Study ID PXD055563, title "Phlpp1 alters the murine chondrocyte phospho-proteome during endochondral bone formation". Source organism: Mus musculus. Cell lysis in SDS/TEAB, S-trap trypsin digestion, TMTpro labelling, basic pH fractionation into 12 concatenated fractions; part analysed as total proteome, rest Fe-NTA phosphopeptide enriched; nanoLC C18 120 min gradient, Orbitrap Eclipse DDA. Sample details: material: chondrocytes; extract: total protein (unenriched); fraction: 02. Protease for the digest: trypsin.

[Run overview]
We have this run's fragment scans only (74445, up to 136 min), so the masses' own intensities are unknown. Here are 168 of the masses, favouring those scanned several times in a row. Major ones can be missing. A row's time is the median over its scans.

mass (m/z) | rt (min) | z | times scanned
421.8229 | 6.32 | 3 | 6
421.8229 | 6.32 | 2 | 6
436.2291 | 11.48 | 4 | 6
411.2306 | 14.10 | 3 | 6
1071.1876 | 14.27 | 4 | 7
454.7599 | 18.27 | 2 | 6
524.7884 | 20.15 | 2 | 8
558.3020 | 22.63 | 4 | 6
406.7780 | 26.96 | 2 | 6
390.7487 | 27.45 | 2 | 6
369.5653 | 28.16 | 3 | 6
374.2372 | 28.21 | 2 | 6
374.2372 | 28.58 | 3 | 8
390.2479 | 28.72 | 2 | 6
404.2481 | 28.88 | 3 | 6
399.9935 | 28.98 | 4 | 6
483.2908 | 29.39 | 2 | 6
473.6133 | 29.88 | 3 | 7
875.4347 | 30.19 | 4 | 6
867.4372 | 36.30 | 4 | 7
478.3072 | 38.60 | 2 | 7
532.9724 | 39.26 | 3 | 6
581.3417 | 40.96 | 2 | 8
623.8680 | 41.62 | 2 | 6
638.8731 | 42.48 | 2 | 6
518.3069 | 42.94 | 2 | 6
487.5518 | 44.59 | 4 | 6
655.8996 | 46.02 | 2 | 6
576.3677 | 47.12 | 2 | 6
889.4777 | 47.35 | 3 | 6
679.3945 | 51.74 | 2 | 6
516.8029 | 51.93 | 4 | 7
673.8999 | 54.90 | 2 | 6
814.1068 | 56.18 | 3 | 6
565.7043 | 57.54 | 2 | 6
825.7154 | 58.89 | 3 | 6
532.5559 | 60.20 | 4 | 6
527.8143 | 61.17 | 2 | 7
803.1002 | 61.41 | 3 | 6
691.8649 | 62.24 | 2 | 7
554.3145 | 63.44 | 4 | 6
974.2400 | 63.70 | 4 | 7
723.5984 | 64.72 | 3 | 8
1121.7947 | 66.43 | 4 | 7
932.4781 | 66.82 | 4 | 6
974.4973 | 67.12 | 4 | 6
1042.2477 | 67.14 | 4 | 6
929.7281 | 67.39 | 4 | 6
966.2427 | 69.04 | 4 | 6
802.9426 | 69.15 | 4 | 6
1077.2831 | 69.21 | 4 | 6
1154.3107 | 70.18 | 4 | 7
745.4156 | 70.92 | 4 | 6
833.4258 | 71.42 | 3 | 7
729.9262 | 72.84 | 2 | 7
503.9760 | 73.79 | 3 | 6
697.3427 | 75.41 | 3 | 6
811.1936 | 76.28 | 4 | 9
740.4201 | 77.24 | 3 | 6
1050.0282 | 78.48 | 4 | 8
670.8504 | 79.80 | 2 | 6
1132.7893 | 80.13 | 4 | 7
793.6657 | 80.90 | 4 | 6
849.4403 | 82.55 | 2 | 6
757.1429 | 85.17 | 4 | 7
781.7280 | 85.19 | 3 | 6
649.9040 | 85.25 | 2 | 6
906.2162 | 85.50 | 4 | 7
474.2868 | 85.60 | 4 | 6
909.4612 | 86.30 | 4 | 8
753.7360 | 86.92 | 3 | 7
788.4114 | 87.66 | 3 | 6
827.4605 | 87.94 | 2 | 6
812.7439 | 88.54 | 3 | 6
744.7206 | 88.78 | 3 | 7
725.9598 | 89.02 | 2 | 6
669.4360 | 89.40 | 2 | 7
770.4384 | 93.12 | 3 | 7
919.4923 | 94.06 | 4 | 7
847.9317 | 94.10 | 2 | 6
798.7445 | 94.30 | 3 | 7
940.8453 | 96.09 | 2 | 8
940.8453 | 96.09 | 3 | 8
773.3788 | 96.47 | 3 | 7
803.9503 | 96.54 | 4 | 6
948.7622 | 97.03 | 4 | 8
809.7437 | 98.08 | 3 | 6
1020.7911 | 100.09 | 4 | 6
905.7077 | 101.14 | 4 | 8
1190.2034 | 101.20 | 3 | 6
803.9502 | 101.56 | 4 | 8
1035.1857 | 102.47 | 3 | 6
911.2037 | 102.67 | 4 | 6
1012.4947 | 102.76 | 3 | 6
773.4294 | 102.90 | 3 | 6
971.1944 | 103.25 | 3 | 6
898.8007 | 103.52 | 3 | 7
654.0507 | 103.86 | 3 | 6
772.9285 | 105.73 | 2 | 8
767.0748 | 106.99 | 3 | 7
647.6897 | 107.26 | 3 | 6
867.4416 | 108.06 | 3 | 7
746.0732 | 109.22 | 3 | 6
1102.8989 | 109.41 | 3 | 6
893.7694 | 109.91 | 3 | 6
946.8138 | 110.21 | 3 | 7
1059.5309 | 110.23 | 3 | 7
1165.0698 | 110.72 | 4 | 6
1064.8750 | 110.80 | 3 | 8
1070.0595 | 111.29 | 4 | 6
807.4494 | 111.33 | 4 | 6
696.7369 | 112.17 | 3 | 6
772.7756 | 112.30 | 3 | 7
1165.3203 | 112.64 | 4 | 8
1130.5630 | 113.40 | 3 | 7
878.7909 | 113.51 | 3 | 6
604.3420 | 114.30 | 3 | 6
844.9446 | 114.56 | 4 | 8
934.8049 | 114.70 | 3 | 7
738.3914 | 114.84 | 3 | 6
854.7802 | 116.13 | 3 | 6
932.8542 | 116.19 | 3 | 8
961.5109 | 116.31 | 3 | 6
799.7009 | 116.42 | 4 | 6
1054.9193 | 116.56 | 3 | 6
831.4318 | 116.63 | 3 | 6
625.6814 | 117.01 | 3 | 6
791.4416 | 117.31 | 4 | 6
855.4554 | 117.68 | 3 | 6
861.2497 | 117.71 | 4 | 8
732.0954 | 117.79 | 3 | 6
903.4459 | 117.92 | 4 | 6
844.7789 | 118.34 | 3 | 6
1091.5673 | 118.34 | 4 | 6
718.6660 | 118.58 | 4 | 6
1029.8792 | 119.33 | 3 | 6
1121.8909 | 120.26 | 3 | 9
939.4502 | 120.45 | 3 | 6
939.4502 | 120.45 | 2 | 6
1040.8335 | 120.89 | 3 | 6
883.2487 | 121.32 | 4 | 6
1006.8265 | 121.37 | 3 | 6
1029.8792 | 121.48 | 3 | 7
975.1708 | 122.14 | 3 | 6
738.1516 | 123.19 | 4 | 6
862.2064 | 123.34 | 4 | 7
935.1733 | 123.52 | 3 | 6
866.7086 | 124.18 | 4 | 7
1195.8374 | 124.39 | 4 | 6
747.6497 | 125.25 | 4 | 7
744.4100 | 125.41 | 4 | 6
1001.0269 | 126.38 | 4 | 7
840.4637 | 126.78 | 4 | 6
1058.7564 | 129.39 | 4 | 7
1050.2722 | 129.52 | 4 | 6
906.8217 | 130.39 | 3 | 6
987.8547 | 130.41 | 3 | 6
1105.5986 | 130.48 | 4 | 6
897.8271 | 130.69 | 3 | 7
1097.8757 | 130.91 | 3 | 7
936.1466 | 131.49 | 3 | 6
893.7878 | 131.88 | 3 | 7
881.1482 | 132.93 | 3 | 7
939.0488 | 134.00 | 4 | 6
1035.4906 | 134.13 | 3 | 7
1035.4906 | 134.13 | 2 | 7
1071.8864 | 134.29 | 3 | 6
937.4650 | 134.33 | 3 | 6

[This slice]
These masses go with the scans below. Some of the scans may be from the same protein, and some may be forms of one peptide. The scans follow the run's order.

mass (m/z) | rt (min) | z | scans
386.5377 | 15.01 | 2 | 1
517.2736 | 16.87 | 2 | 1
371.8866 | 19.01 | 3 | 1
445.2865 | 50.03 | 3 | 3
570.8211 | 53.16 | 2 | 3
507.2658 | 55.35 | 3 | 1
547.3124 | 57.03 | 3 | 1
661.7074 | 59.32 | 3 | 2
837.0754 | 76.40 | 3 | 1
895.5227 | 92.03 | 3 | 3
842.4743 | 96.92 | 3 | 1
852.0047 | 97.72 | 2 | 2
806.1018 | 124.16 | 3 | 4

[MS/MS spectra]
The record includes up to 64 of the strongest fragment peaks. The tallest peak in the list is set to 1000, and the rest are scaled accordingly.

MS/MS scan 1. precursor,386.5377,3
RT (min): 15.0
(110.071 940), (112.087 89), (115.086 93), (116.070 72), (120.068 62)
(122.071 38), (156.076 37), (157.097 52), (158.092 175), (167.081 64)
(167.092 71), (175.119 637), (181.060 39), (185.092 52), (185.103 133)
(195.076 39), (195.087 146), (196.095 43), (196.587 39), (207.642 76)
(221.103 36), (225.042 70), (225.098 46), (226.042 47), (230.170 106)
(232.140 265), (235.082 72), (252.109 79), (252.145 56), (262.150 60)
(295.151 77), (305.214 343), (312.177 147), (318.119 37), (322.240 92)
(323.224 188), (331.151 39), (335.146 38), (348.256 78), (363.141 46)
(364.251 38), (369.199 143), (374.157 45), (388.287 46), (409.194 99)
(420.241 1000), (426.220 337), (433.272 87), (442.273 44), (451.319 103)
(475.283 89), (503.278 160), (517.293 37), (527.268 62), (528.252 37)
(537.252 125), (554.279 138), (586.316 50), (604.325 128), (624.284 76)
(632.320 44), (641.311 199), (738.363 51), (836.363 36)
Peak assignments:
mz,ion
175.119,y1 +R
312.177,y2 +H
426.220,y3 +N
554.279,y4 +Q
641.311,y5 +S
738.363,y6 +P
420.241,b1 +[+304.2071]-D
517.293,b2 +P
604.325,b3 +S
158.092,y1-NH3
295.151,y2-NH3
409.194,y3-NH3
537.252,y4-NH3
624.284,y5-NH3
586.316,b3-H2O
157.097,internal PS-CO
167.081,internal PS-H2O
185.092,internal PS
252.109,internal NH
110.071,imm H
112.087,imm R-NH3
305.214,cleaved tag
Hits:
* [+304.2071]-DPSQNHR (near certain)

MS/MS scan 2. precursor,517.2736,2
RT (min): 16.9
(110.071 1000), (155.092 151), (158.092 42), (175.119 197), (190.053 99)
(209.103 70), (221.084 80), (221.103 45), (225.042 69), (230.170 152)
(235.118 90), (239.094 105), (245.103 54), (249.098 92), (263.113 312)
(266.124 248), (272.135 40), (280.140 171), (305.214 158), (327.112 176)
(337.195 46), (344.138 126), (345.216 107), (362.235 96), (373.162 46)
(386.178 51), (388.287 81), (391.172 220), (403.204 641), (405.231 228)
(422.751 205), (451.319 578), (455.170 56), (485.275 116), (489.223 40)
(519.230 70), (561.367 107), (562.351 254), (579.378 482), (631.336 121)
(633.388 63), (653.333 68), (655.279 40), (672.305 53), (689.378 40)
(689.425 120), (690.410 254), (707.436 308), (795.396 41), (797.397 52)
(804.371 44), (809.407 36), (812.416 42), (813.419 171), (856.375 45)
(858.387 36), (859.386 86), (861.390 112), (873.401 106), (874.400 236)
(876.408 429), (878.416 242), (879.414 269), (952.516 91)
Peak assignments: nothing assigned
Hits: unknown

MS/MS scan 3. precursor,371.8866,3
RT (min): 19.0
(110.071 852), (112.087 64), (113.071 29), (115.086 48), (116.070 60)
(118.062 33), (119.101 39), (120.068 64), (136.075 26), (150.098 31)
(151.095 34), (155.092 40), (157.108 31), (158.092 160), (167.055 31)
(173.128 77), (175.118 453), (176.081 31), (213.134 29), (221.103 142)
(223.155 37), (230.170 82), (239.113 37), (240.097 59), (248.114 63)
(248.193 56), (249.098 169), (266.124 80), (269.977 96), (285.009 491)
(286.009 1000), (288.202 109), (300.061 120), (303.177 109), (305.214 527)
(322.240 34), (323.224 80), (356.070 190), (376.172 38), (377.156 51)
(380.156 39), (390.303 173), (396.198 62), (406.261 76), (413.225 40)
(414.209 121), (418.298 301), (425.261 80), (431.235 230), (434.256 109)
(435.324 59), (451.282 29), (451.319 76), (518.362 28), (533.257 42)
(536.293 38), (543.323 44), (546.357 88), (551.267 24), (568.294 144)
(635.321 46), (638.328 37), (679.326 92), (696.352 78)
Peak assignments: nothing assigned
Hits: not identified

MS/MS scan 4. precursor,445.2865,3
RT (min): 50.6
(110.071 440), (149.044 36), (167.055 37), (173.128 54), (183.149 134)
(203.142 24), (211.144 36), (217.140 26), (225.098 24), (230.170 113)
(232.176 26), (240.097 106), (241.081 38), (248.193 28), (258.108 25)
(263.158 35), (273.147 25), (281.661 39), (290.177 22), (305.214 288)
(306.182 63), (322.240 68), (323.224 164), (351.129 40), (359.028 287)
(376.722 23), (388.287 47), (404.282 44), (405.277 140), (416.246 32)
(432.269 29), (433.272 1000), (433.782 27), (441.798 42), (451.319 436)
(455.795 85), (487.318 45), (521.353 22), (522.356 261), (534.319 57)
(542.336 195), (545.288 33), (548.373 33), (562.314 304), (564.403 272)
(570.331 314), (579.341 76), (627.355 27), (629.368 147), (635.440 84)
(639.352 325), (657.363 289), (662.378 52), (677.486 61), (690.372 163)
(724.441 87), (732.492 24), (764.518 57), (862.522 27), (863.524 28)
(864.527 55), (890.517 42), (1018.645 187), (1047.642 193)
Peak assignments:
mz,ion
451.319,y1 +K[+304.2071]
564.403,y2 +I
677.486,y3 +L
764.518,y4 +S
433.272,b2 +[+304.2071]-AG
570.331,b3 +H
657.363,b4 +S
639.352,b4-H2O
376.722,b5-H2O²⁺
405.277,a2
542.336,a3
629.368,a4
225.098,internal HS
110.071,imm H
305.214,cleaved tag
Hits:
* [+304.2071]-AGHSLIK[+304.2071] (near certain)

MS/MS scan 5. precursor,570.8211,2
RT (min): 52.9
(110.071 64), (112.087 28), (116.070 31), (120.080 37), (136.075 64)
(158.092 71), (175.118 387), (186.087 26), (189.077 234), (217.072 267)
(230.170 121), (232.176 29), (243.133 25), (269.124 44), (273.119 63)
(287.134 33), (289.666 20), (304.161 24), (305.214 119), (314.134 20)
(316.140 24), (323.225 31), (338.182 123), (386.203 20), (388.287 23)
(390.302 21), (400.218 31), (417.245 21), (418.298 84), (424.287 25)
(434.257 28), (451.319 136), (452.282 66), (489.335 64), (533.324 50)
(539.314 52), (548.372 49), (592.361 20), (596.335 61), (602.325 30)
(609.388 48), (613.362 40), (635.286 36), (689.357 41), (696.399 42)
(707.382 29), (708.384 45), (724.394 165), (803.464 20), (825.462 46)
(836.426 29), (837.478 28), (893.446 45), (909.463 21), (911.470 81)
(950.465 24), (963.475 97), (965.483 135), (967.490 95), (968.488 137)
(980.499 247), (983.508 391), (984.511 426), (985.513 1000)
Peak assignments:
mz,ion
175.118,y1 +R
304.161,y2 +E
417.245,y3 +I
602.325,y5 +GQ
689.357,y6 +S
452.282,b1 +[+304.2071]-F
539.314,b2 +S
596.335,b3 +G
724.394,b4 +Q
837.478,b5 +I
158.092,y1-NH3
287.134,y2-NH3
400.218,y3-NH3
424.287,a1
696.399,a4
112.087,imm R-NH3
120.080,imm F
305.214,cleaved tag
Hits:
* [+304.2071]-FSGQIER (near certain)

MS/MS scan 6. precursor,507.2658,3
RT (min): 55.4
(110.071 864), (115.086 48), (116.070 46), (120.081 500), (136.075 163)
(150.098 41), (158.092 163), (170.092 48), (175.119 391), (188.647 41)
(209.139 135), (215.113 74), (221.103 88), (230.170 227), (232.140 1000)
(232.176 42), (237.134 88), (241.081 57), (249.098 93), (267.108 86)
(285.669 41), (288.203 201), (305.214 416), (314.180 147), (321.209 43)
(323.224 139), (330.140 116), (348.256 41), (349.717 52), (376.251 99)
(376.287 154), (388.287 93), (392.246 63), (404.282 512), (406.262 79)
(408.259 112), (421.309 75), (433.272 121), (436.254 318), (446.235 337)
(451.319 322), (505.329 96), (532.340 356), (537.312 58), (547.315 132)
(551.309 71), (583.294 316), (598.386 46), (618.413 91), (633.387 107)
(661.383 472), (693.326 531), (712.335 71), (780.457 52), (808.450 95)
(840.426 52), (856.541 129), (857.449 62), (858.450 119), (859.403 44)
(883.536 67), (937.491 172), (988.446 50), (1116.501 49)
Peak assignments:
mz,ion
175.119,y1 +R
232.140,y2 +G
446.235,y4 +VN[+0.9840]
583.294,y5 +H
712.335,y6 +E
859.403,y7 +F
988.446,y8 +E
1116.501,y9 +Q
404.282,b1 +[+304.2071]-V
532.340,b2 +Q
661.383,b3 +E
808.450,b4 +F
937.491,b5 +E
158.092,y1-NH3
215.113,y2-NH3
330.140,y3-NH3
376.287,a1
633.387,a3
780.457,a4
209.139,internal HV-CO
237.134,internal HV
249.098,internal EH-H2O
267.108,internal EH
110.071,imm H
120.081,imm F
305.214,cleaved tag
Hits:
* [+304.2071]-VQEFEHVN[+0.9840]GR (near certain)

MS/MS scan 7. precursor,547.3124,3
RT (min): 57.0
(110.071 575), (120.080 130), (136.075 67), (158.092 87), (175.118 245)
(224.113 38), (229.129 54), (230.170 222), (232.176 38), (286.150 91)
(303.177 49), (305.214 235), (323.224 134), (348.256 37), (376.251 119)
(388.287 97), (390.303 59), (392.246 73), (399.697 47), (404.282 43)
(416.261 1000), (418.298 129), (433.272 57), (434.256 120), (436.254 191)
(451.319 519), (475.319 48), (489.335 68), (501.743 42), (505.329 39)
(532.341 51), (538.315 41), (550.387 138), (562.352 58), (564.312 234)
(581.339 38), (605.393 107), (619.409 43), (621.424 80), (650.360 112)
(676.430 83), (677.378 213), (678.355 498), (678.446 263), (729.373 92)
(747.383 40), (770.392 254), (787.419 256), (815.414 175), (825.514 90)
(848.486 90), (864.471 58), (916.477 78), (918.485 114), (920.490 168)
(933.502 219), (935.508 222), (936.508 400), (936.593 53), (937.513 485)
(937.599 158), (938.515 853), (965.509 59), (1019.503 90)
Peak assignments:
mz,ion
451.319,y1 +K[+304.2071]
550.387,y2 +V
621.424,y3 +A
678.446,y4 +G
825.514,y5 +F
436.254,b1 +[+304.2071]-M
564.312,b2 +Q
678.355,b3 +N
815.414,b4 +H
1019.503,b6 +FG
399.697,b4-NH3²⁺
501.743,b6-NH3²⁺
650.360,a3
787.419,a4
110.071,imm H
120.080,imm F
305.214,cleaved tag
Hits:
* [+304.2071]-MQNHFGAVK[+304.2071] (near certain)
Likely co-fragmented peptide: [+304.2071]-SIGDLGAR, charge 2, m/z 546.82; its peaks: y1 175.118, y3 303.177, y4 416.261, b2 505.329, b3 562.352, b4 677.378

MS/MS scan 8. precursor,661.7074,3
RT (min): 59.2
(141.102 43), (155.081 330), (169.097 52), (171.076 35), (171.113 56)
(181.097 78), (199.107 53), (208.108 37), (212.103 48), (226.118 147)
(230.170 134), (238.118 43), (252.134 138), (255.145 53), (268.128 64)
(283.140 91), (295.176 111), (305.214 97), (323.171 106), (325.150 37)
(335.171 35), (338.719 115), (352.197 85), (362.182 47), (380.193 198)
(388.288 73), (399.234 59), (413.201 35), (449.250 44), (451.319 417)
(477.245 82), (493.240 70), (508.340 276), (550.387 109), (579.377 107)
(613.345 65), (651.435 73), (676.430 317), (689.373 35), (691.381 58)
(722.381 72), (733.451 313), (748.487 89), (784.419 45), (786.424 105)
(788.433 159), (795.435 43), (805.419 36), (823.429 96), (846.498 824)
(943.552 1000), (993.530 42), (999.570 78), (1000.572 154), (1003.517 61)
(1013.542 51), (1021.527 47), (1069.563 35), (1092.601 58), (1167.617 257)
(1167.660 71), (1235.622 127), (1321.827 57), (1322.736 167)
Peak assignments:
mz,ion
451.319,y1 +K[+304.2071]
550.387,y2 +V
651.435,y3 +T
748.487,y4 +P
399.234,b3 +LER
722.381,b6 +PPE
823.429,b7 +T
1021.527,b9 +PT
1235.622,b11 +VD
805.419,b7-H2O
1003.517,b9-H2O
795.435,a7
993.530,a9
413.201,internal PTVD
305.214,cleaved tag
Hits:
* LERPPETPTVDPTVK[+304.2071] (near certain)

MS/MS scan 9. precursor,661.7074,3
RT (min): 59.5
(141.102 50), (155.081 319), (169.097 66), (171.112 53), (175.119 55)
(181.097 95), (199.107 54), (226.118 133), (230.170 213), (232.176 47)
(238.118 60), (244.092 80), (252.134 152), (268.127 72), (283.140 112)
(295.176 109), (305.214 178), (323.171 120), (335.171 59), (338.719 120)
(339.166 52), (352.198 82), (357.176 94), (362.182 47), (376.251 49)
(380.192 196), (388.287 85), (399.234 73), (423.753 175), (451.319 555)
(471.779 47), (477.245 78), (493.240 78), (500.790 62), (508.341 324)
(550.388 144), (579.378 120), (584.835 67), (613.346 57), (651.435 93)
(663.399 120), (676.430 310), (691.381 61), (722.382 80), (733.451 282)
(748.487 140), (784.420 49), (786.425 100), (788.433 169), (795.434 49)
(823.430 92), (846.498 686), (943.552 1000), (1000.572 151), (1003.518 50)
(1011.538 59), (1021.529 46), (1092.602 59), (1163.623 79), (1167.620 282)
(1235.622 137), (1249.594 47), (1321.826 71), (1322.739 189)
Same precursor as scan 8 and at about the same time. Shared peaks include scan 8's b6, b7, b9, b11, y1, y2, y3 and y4.
Peak assignments:
mz,ion
451.319,y1 +K[+304.2071]
550.388,y2 +V
651.435,y3 +T
748.487,y4 +P
399.234,b3 +LER
722.382,b6 +PPE
823.430,b7 +T
1021.529,b9 +PT
1235.622,b11 +VD
1003.518,b9-H2O
795.434,a7
305.214,cleaved tag
Hits:
* LERPPETPTVDPTVK[+304.2071] (near certain)

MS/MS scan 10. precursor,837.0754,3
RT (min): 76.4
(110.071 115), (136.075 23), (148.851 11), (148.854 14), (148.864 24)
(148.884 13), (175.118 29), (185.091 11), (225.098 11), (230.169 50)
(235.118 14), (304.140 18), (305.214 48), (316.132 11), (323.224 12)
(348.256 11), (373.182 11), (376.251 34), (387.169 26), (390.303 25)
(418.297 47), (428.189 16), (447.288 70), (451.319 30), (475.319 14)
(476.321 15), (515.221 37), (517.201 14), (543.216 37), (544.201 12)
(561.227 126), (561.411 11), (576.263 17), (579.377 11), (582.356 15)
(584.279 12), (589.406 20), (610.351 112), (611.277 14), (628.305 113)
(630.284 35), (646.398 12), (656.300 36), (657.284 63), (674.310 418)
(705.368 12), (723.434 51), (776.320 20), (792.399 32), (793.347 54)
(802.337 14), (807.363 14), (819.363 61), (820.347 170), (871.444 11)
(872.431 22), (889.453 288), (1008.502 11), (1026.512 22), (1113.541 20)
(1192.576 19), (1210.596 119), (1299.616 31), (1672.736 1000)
Peak assignments:
mz,ion
175.118,y1 +R
705.368,y6
792.399,y7 +S
889.453,y8 +P
1026.512,y9 +H
1113.541,y10 +S
1210.596,y11 +P
1672.736,y15
376.251,b1 +[+304.2071]-A
447.288,b2 +A
610.351,b3 +Y
723.434,b4 +L
1299.616,b9
373.182,y3-NH3
871.444,y8-H2O
872.431,y8-NH3
1008.502,y9-H2O
1192.576,y11-H2O
348.256,a1
582.356,a3
185.091,internal PS
225.098,internal SH
235.118,internal HP
316.132,internal PSM
387.169,internal PSMA
110.071,imm H
136.075,imm Y
305.214,cleaved tag
Hits:
* [+304.2071]-AAYLNMSEDPSHPSMALNTR (near certain)

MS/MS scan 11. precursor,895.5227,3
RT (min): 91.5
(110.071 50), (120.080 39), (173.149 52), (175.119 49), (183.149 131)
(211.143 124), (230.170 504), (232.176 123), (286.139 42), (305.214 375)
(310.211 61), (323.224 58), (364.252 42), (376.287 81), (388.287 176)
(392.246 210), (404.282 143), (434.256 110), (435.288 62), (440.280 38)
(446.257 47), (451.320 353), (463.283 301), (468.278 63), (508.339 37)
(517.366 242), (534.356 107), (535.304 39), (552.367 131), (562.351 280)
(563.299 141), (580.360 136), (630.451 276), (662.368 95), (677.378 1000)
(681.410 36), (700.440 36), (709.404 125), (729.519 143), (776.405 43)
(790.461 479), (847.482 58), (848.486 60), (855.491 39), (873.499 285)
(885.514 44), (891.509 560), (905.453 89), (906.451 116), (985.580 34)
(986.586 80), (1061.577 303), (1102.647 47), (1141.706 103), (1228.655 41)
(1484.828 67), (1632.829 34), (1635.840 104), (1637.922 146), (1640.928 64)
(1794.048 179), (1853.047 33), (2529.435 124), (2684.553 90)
Peak assignments:
mz,ion
451.320,y1 +K[+304.2071]
580.360,y2 +E
709.404,y3 +E
1141.706,y4 +K[+304.2071]
1794.048,y10
392.246,b1 +[+304.2071]-S
463.283,b2 +A
562.351,b3 +V
677.378,b4 +D
790.461,b5 +L
891.509,b6 +T
873.499,b6-H2O
364.252,a1
435.288,a2
534.356,a3
2684.553,precursor
183.149,internal PI-CO
211.143,internal PI
286.139,internal AVD
310.211,internal PIV
305.214,cleaved tag
Hits:
* [+304.2071]-SAVDLTPIVVEDK[+304.2071]EEK[+304.2071] (near certain)

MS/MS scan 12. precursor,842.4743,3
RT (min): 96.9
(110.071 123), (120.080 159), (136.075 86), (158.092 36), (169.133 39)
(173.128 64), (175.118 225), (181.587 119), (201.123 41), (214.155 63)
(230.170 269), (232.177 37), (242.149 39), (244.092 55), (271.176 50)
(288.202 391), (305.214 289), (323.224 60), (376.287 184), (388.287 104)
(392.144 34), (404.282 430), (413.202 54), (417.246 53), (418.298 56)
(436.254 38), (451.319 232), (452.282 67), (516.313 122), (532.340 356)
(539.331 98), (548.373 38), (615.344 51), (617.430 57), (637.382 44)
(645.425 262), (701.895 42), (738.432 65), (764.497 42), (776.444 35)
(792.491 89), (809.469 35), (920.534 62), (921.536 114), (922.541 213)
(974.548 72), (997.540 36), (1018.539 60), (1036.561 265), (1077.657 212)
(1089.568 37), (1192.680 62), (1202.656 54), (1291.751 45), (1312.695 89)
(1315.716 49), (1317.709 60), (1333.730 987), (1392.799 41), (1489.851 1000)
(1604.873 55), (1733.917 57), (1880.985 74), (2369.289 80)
Peak assignments:
mz,ion
175.118,y1 +R
288.202,y2 +I
417.246,y3 +E
516.313,y4 +V
1077.657,y6 +K[+304.2071]E
539.331,y6²⁺
1192.680,y7 +D
1291.751,y8 +V
1392.799,y9 +T
1489.851,y10 +P
1604.873,y11 +D
1733.917,y12 +E
1880.985,y13 +F
997.540,y14²⁺ +L
404.282,b1 +[+304.2071]-V
532.340,b2 +Q
645.425,b3 +L
792.491,b4 +F
921.536,b5 +E
1036.561,b6 +D
1333.730,b9 +PTV
158.092,y1-NH3
271.176,y2-NH3
1315.716,b9-H2O
376.287,a1
617.430,a3
764.497,a4
173.128,internal TV-CO
201.123,internal TV
214.155,internal QL-CO
242.149,internal QL
392.144,internal FED
413.202,internal DPTV
776.444,internal VDK[+304.2071]E
974.548,internal PTVDK[+304.2071]E
120.080,imm F
305.214,cleaved tag
Hits:
* [+304.2071]-VQLFEDPTVDK[+304.2071]EVEIR (near certain)

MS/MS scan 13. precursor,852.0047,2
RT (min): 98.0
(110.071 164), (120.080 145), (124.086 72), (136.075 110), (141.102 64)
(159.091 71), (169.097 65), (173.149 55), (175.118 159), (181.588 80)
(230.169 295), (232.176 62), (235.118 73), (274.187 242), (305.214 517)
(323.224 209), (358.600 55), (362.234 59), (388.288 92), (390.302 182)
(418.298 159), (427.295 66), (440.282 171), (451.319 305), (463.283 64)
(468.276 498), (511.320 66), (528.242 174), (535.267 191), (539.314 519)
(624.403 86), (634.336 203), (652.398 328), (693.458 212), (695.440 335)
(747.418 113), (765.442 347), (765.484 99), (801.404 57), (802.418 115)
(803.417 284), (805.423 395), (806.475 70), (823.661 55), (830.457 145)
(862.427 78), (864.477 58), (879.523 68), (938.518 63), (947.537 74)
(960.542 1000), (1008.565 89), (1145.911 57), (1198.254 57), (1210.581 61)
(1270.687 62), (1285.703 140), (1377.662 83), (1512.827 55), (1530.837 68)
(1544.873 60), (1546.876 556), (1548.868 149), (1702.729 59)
Peak assignments:
mz,ion
451.319,y1 +K[+304.2071]
695.440,y3 +PF
938.518,y5 +NE
468.276,b1 +[+304.2071]-Y
539.314,b2 +A
652.398,b3 +I
765.484,b4 +L
879.523,b5 +N
1008.565,b6 +E
806.475,y4-H2O
440.282,a1
511.320,a2
624.403,a3
120.080,imm F
136.075,imm Y
305.214,cleaved tag
Hits:
* [+304.2071]-YAILNEPFK[+304.2071] (near certain)

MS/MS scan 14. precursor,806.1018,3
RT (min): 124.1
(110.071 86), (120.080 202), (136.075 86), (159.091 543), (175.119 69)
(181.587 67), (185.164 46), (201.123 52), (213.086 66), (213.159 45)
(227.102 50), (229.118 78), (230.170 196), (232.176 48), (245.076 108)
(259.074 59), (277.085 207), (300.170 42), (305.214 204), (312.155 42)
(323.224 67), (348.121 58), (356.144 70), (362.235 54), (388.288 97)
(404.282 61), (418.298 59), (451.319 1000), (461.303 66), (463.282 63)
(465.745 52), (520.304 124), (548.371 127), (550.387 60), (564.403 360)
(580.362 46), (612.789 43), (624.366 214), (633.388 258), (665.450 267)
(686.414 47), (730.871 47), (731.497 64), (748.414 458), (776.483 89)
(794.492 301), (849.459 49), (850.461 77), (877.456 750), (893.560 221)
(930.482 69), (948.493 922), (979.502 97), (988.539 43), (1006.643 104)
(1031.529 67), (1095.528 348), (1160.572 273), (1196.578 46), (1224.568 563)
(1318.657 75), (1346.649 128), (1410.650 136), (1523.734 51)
Peak assignments:
mz,ion
451.319,y1 +K[+304.2071]
564.403,y2 +L
665.450,y3 +T
794.492,y4 +E
893.560,y5 +V
1006.643,y6 +L
362.235,b1 +[+304.2071]-G
463.282,b2 +T
520.304,b3 +G
633.388,b4 +L
748.414,b5 +D
877.456,b6 +E
948.493,b7 +A
1095.528,b8 +M[+15.9949]
1224.568,b9 +E
1410.650,b10 +W
1523.734,b11 +L
776.483,y4-H2O
930.482,b7-H2O
1031.529,b8-CH4SO
1160.572,b9-CH4SO
1346.649,b10-CH4SO
849.459,a6
1196.578,a9
185.164,internal LV-CO
201.123,internal LD-CO
213.159,internal LV
229.118,internal LD
245.076,internal DE
259.074,internal M[+15.9949]E-H2O
277.085,internal M[+15.9949]E
300.170,internal WL
348.121,internal EAM[+15.9949]
159.091,imm W
305.214,cleaved tag
Hits:
* [+304.2071]-GTGLDEAM[+15.9949]EWLVETLK[+304.2071] (near certain)

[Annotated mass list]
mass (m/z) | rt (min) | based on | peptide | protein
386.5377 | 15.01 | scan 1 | [+304.2071]-DPSQNHR | Pwp1
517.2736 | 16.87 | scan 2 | not assigned | -
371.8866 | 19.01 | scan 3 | not assigned | -
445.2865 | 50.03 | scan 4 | [+304.2071]-AGHSLIK[+304.2071] | Myo1b
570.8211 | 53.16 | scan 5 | [+304.2071]-FSGQIER | Pwp1
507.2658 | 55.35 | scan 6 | [+304.2071]-VQEFEHVN[+0.9840]GR | Chd4
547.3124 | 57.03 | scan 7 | [+304.2071]-MQNHFGAVK[+304.2071] | Nup54
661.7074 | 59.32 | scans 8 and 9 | LERPPETPTVDPTVK[+304.2071] | Chd4
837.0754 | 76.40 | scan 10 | [+304.2071]-AAYLNMSEDPSHPSMALNTR | Chd4
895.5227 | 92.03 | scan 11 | [+304.2071]-SAVDLTPIVVEDK[+304.2071]EEK[+304.2071] | Chd4
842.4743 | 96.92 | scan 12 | [+304.2071]-VQLFEDPTVDK[+304.2071]EVEIR | Mnat1
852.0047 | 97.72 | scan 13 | [+304.2071]-YAILNEPFK[+304.2071] | Chd4
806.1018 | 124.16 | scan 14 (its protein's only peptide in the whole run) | [+304.2071]-GTGLDEAM[+15.9949]EWLVETLK[+304.2071] | Arl1 (rests on one peptide)

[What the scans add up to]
- Scans 1 and 5: 2 peptides of Periodic tryptophan protein 1 homolog (Pwp1, Q99LL5). These scans cover residues 330-336 and 340-346 of its 501 residues.
- Scans 6, 8, 9, 10, 11 and 13: 5 peptides of Chromodomain-helicase-DNA-binding protein 4 (Chd4, Q6PDQ2). These scans cover residues 690-704, 1499-1508, 1651-1666, 1761-1769 and 1805-1824 of its 1915 residues.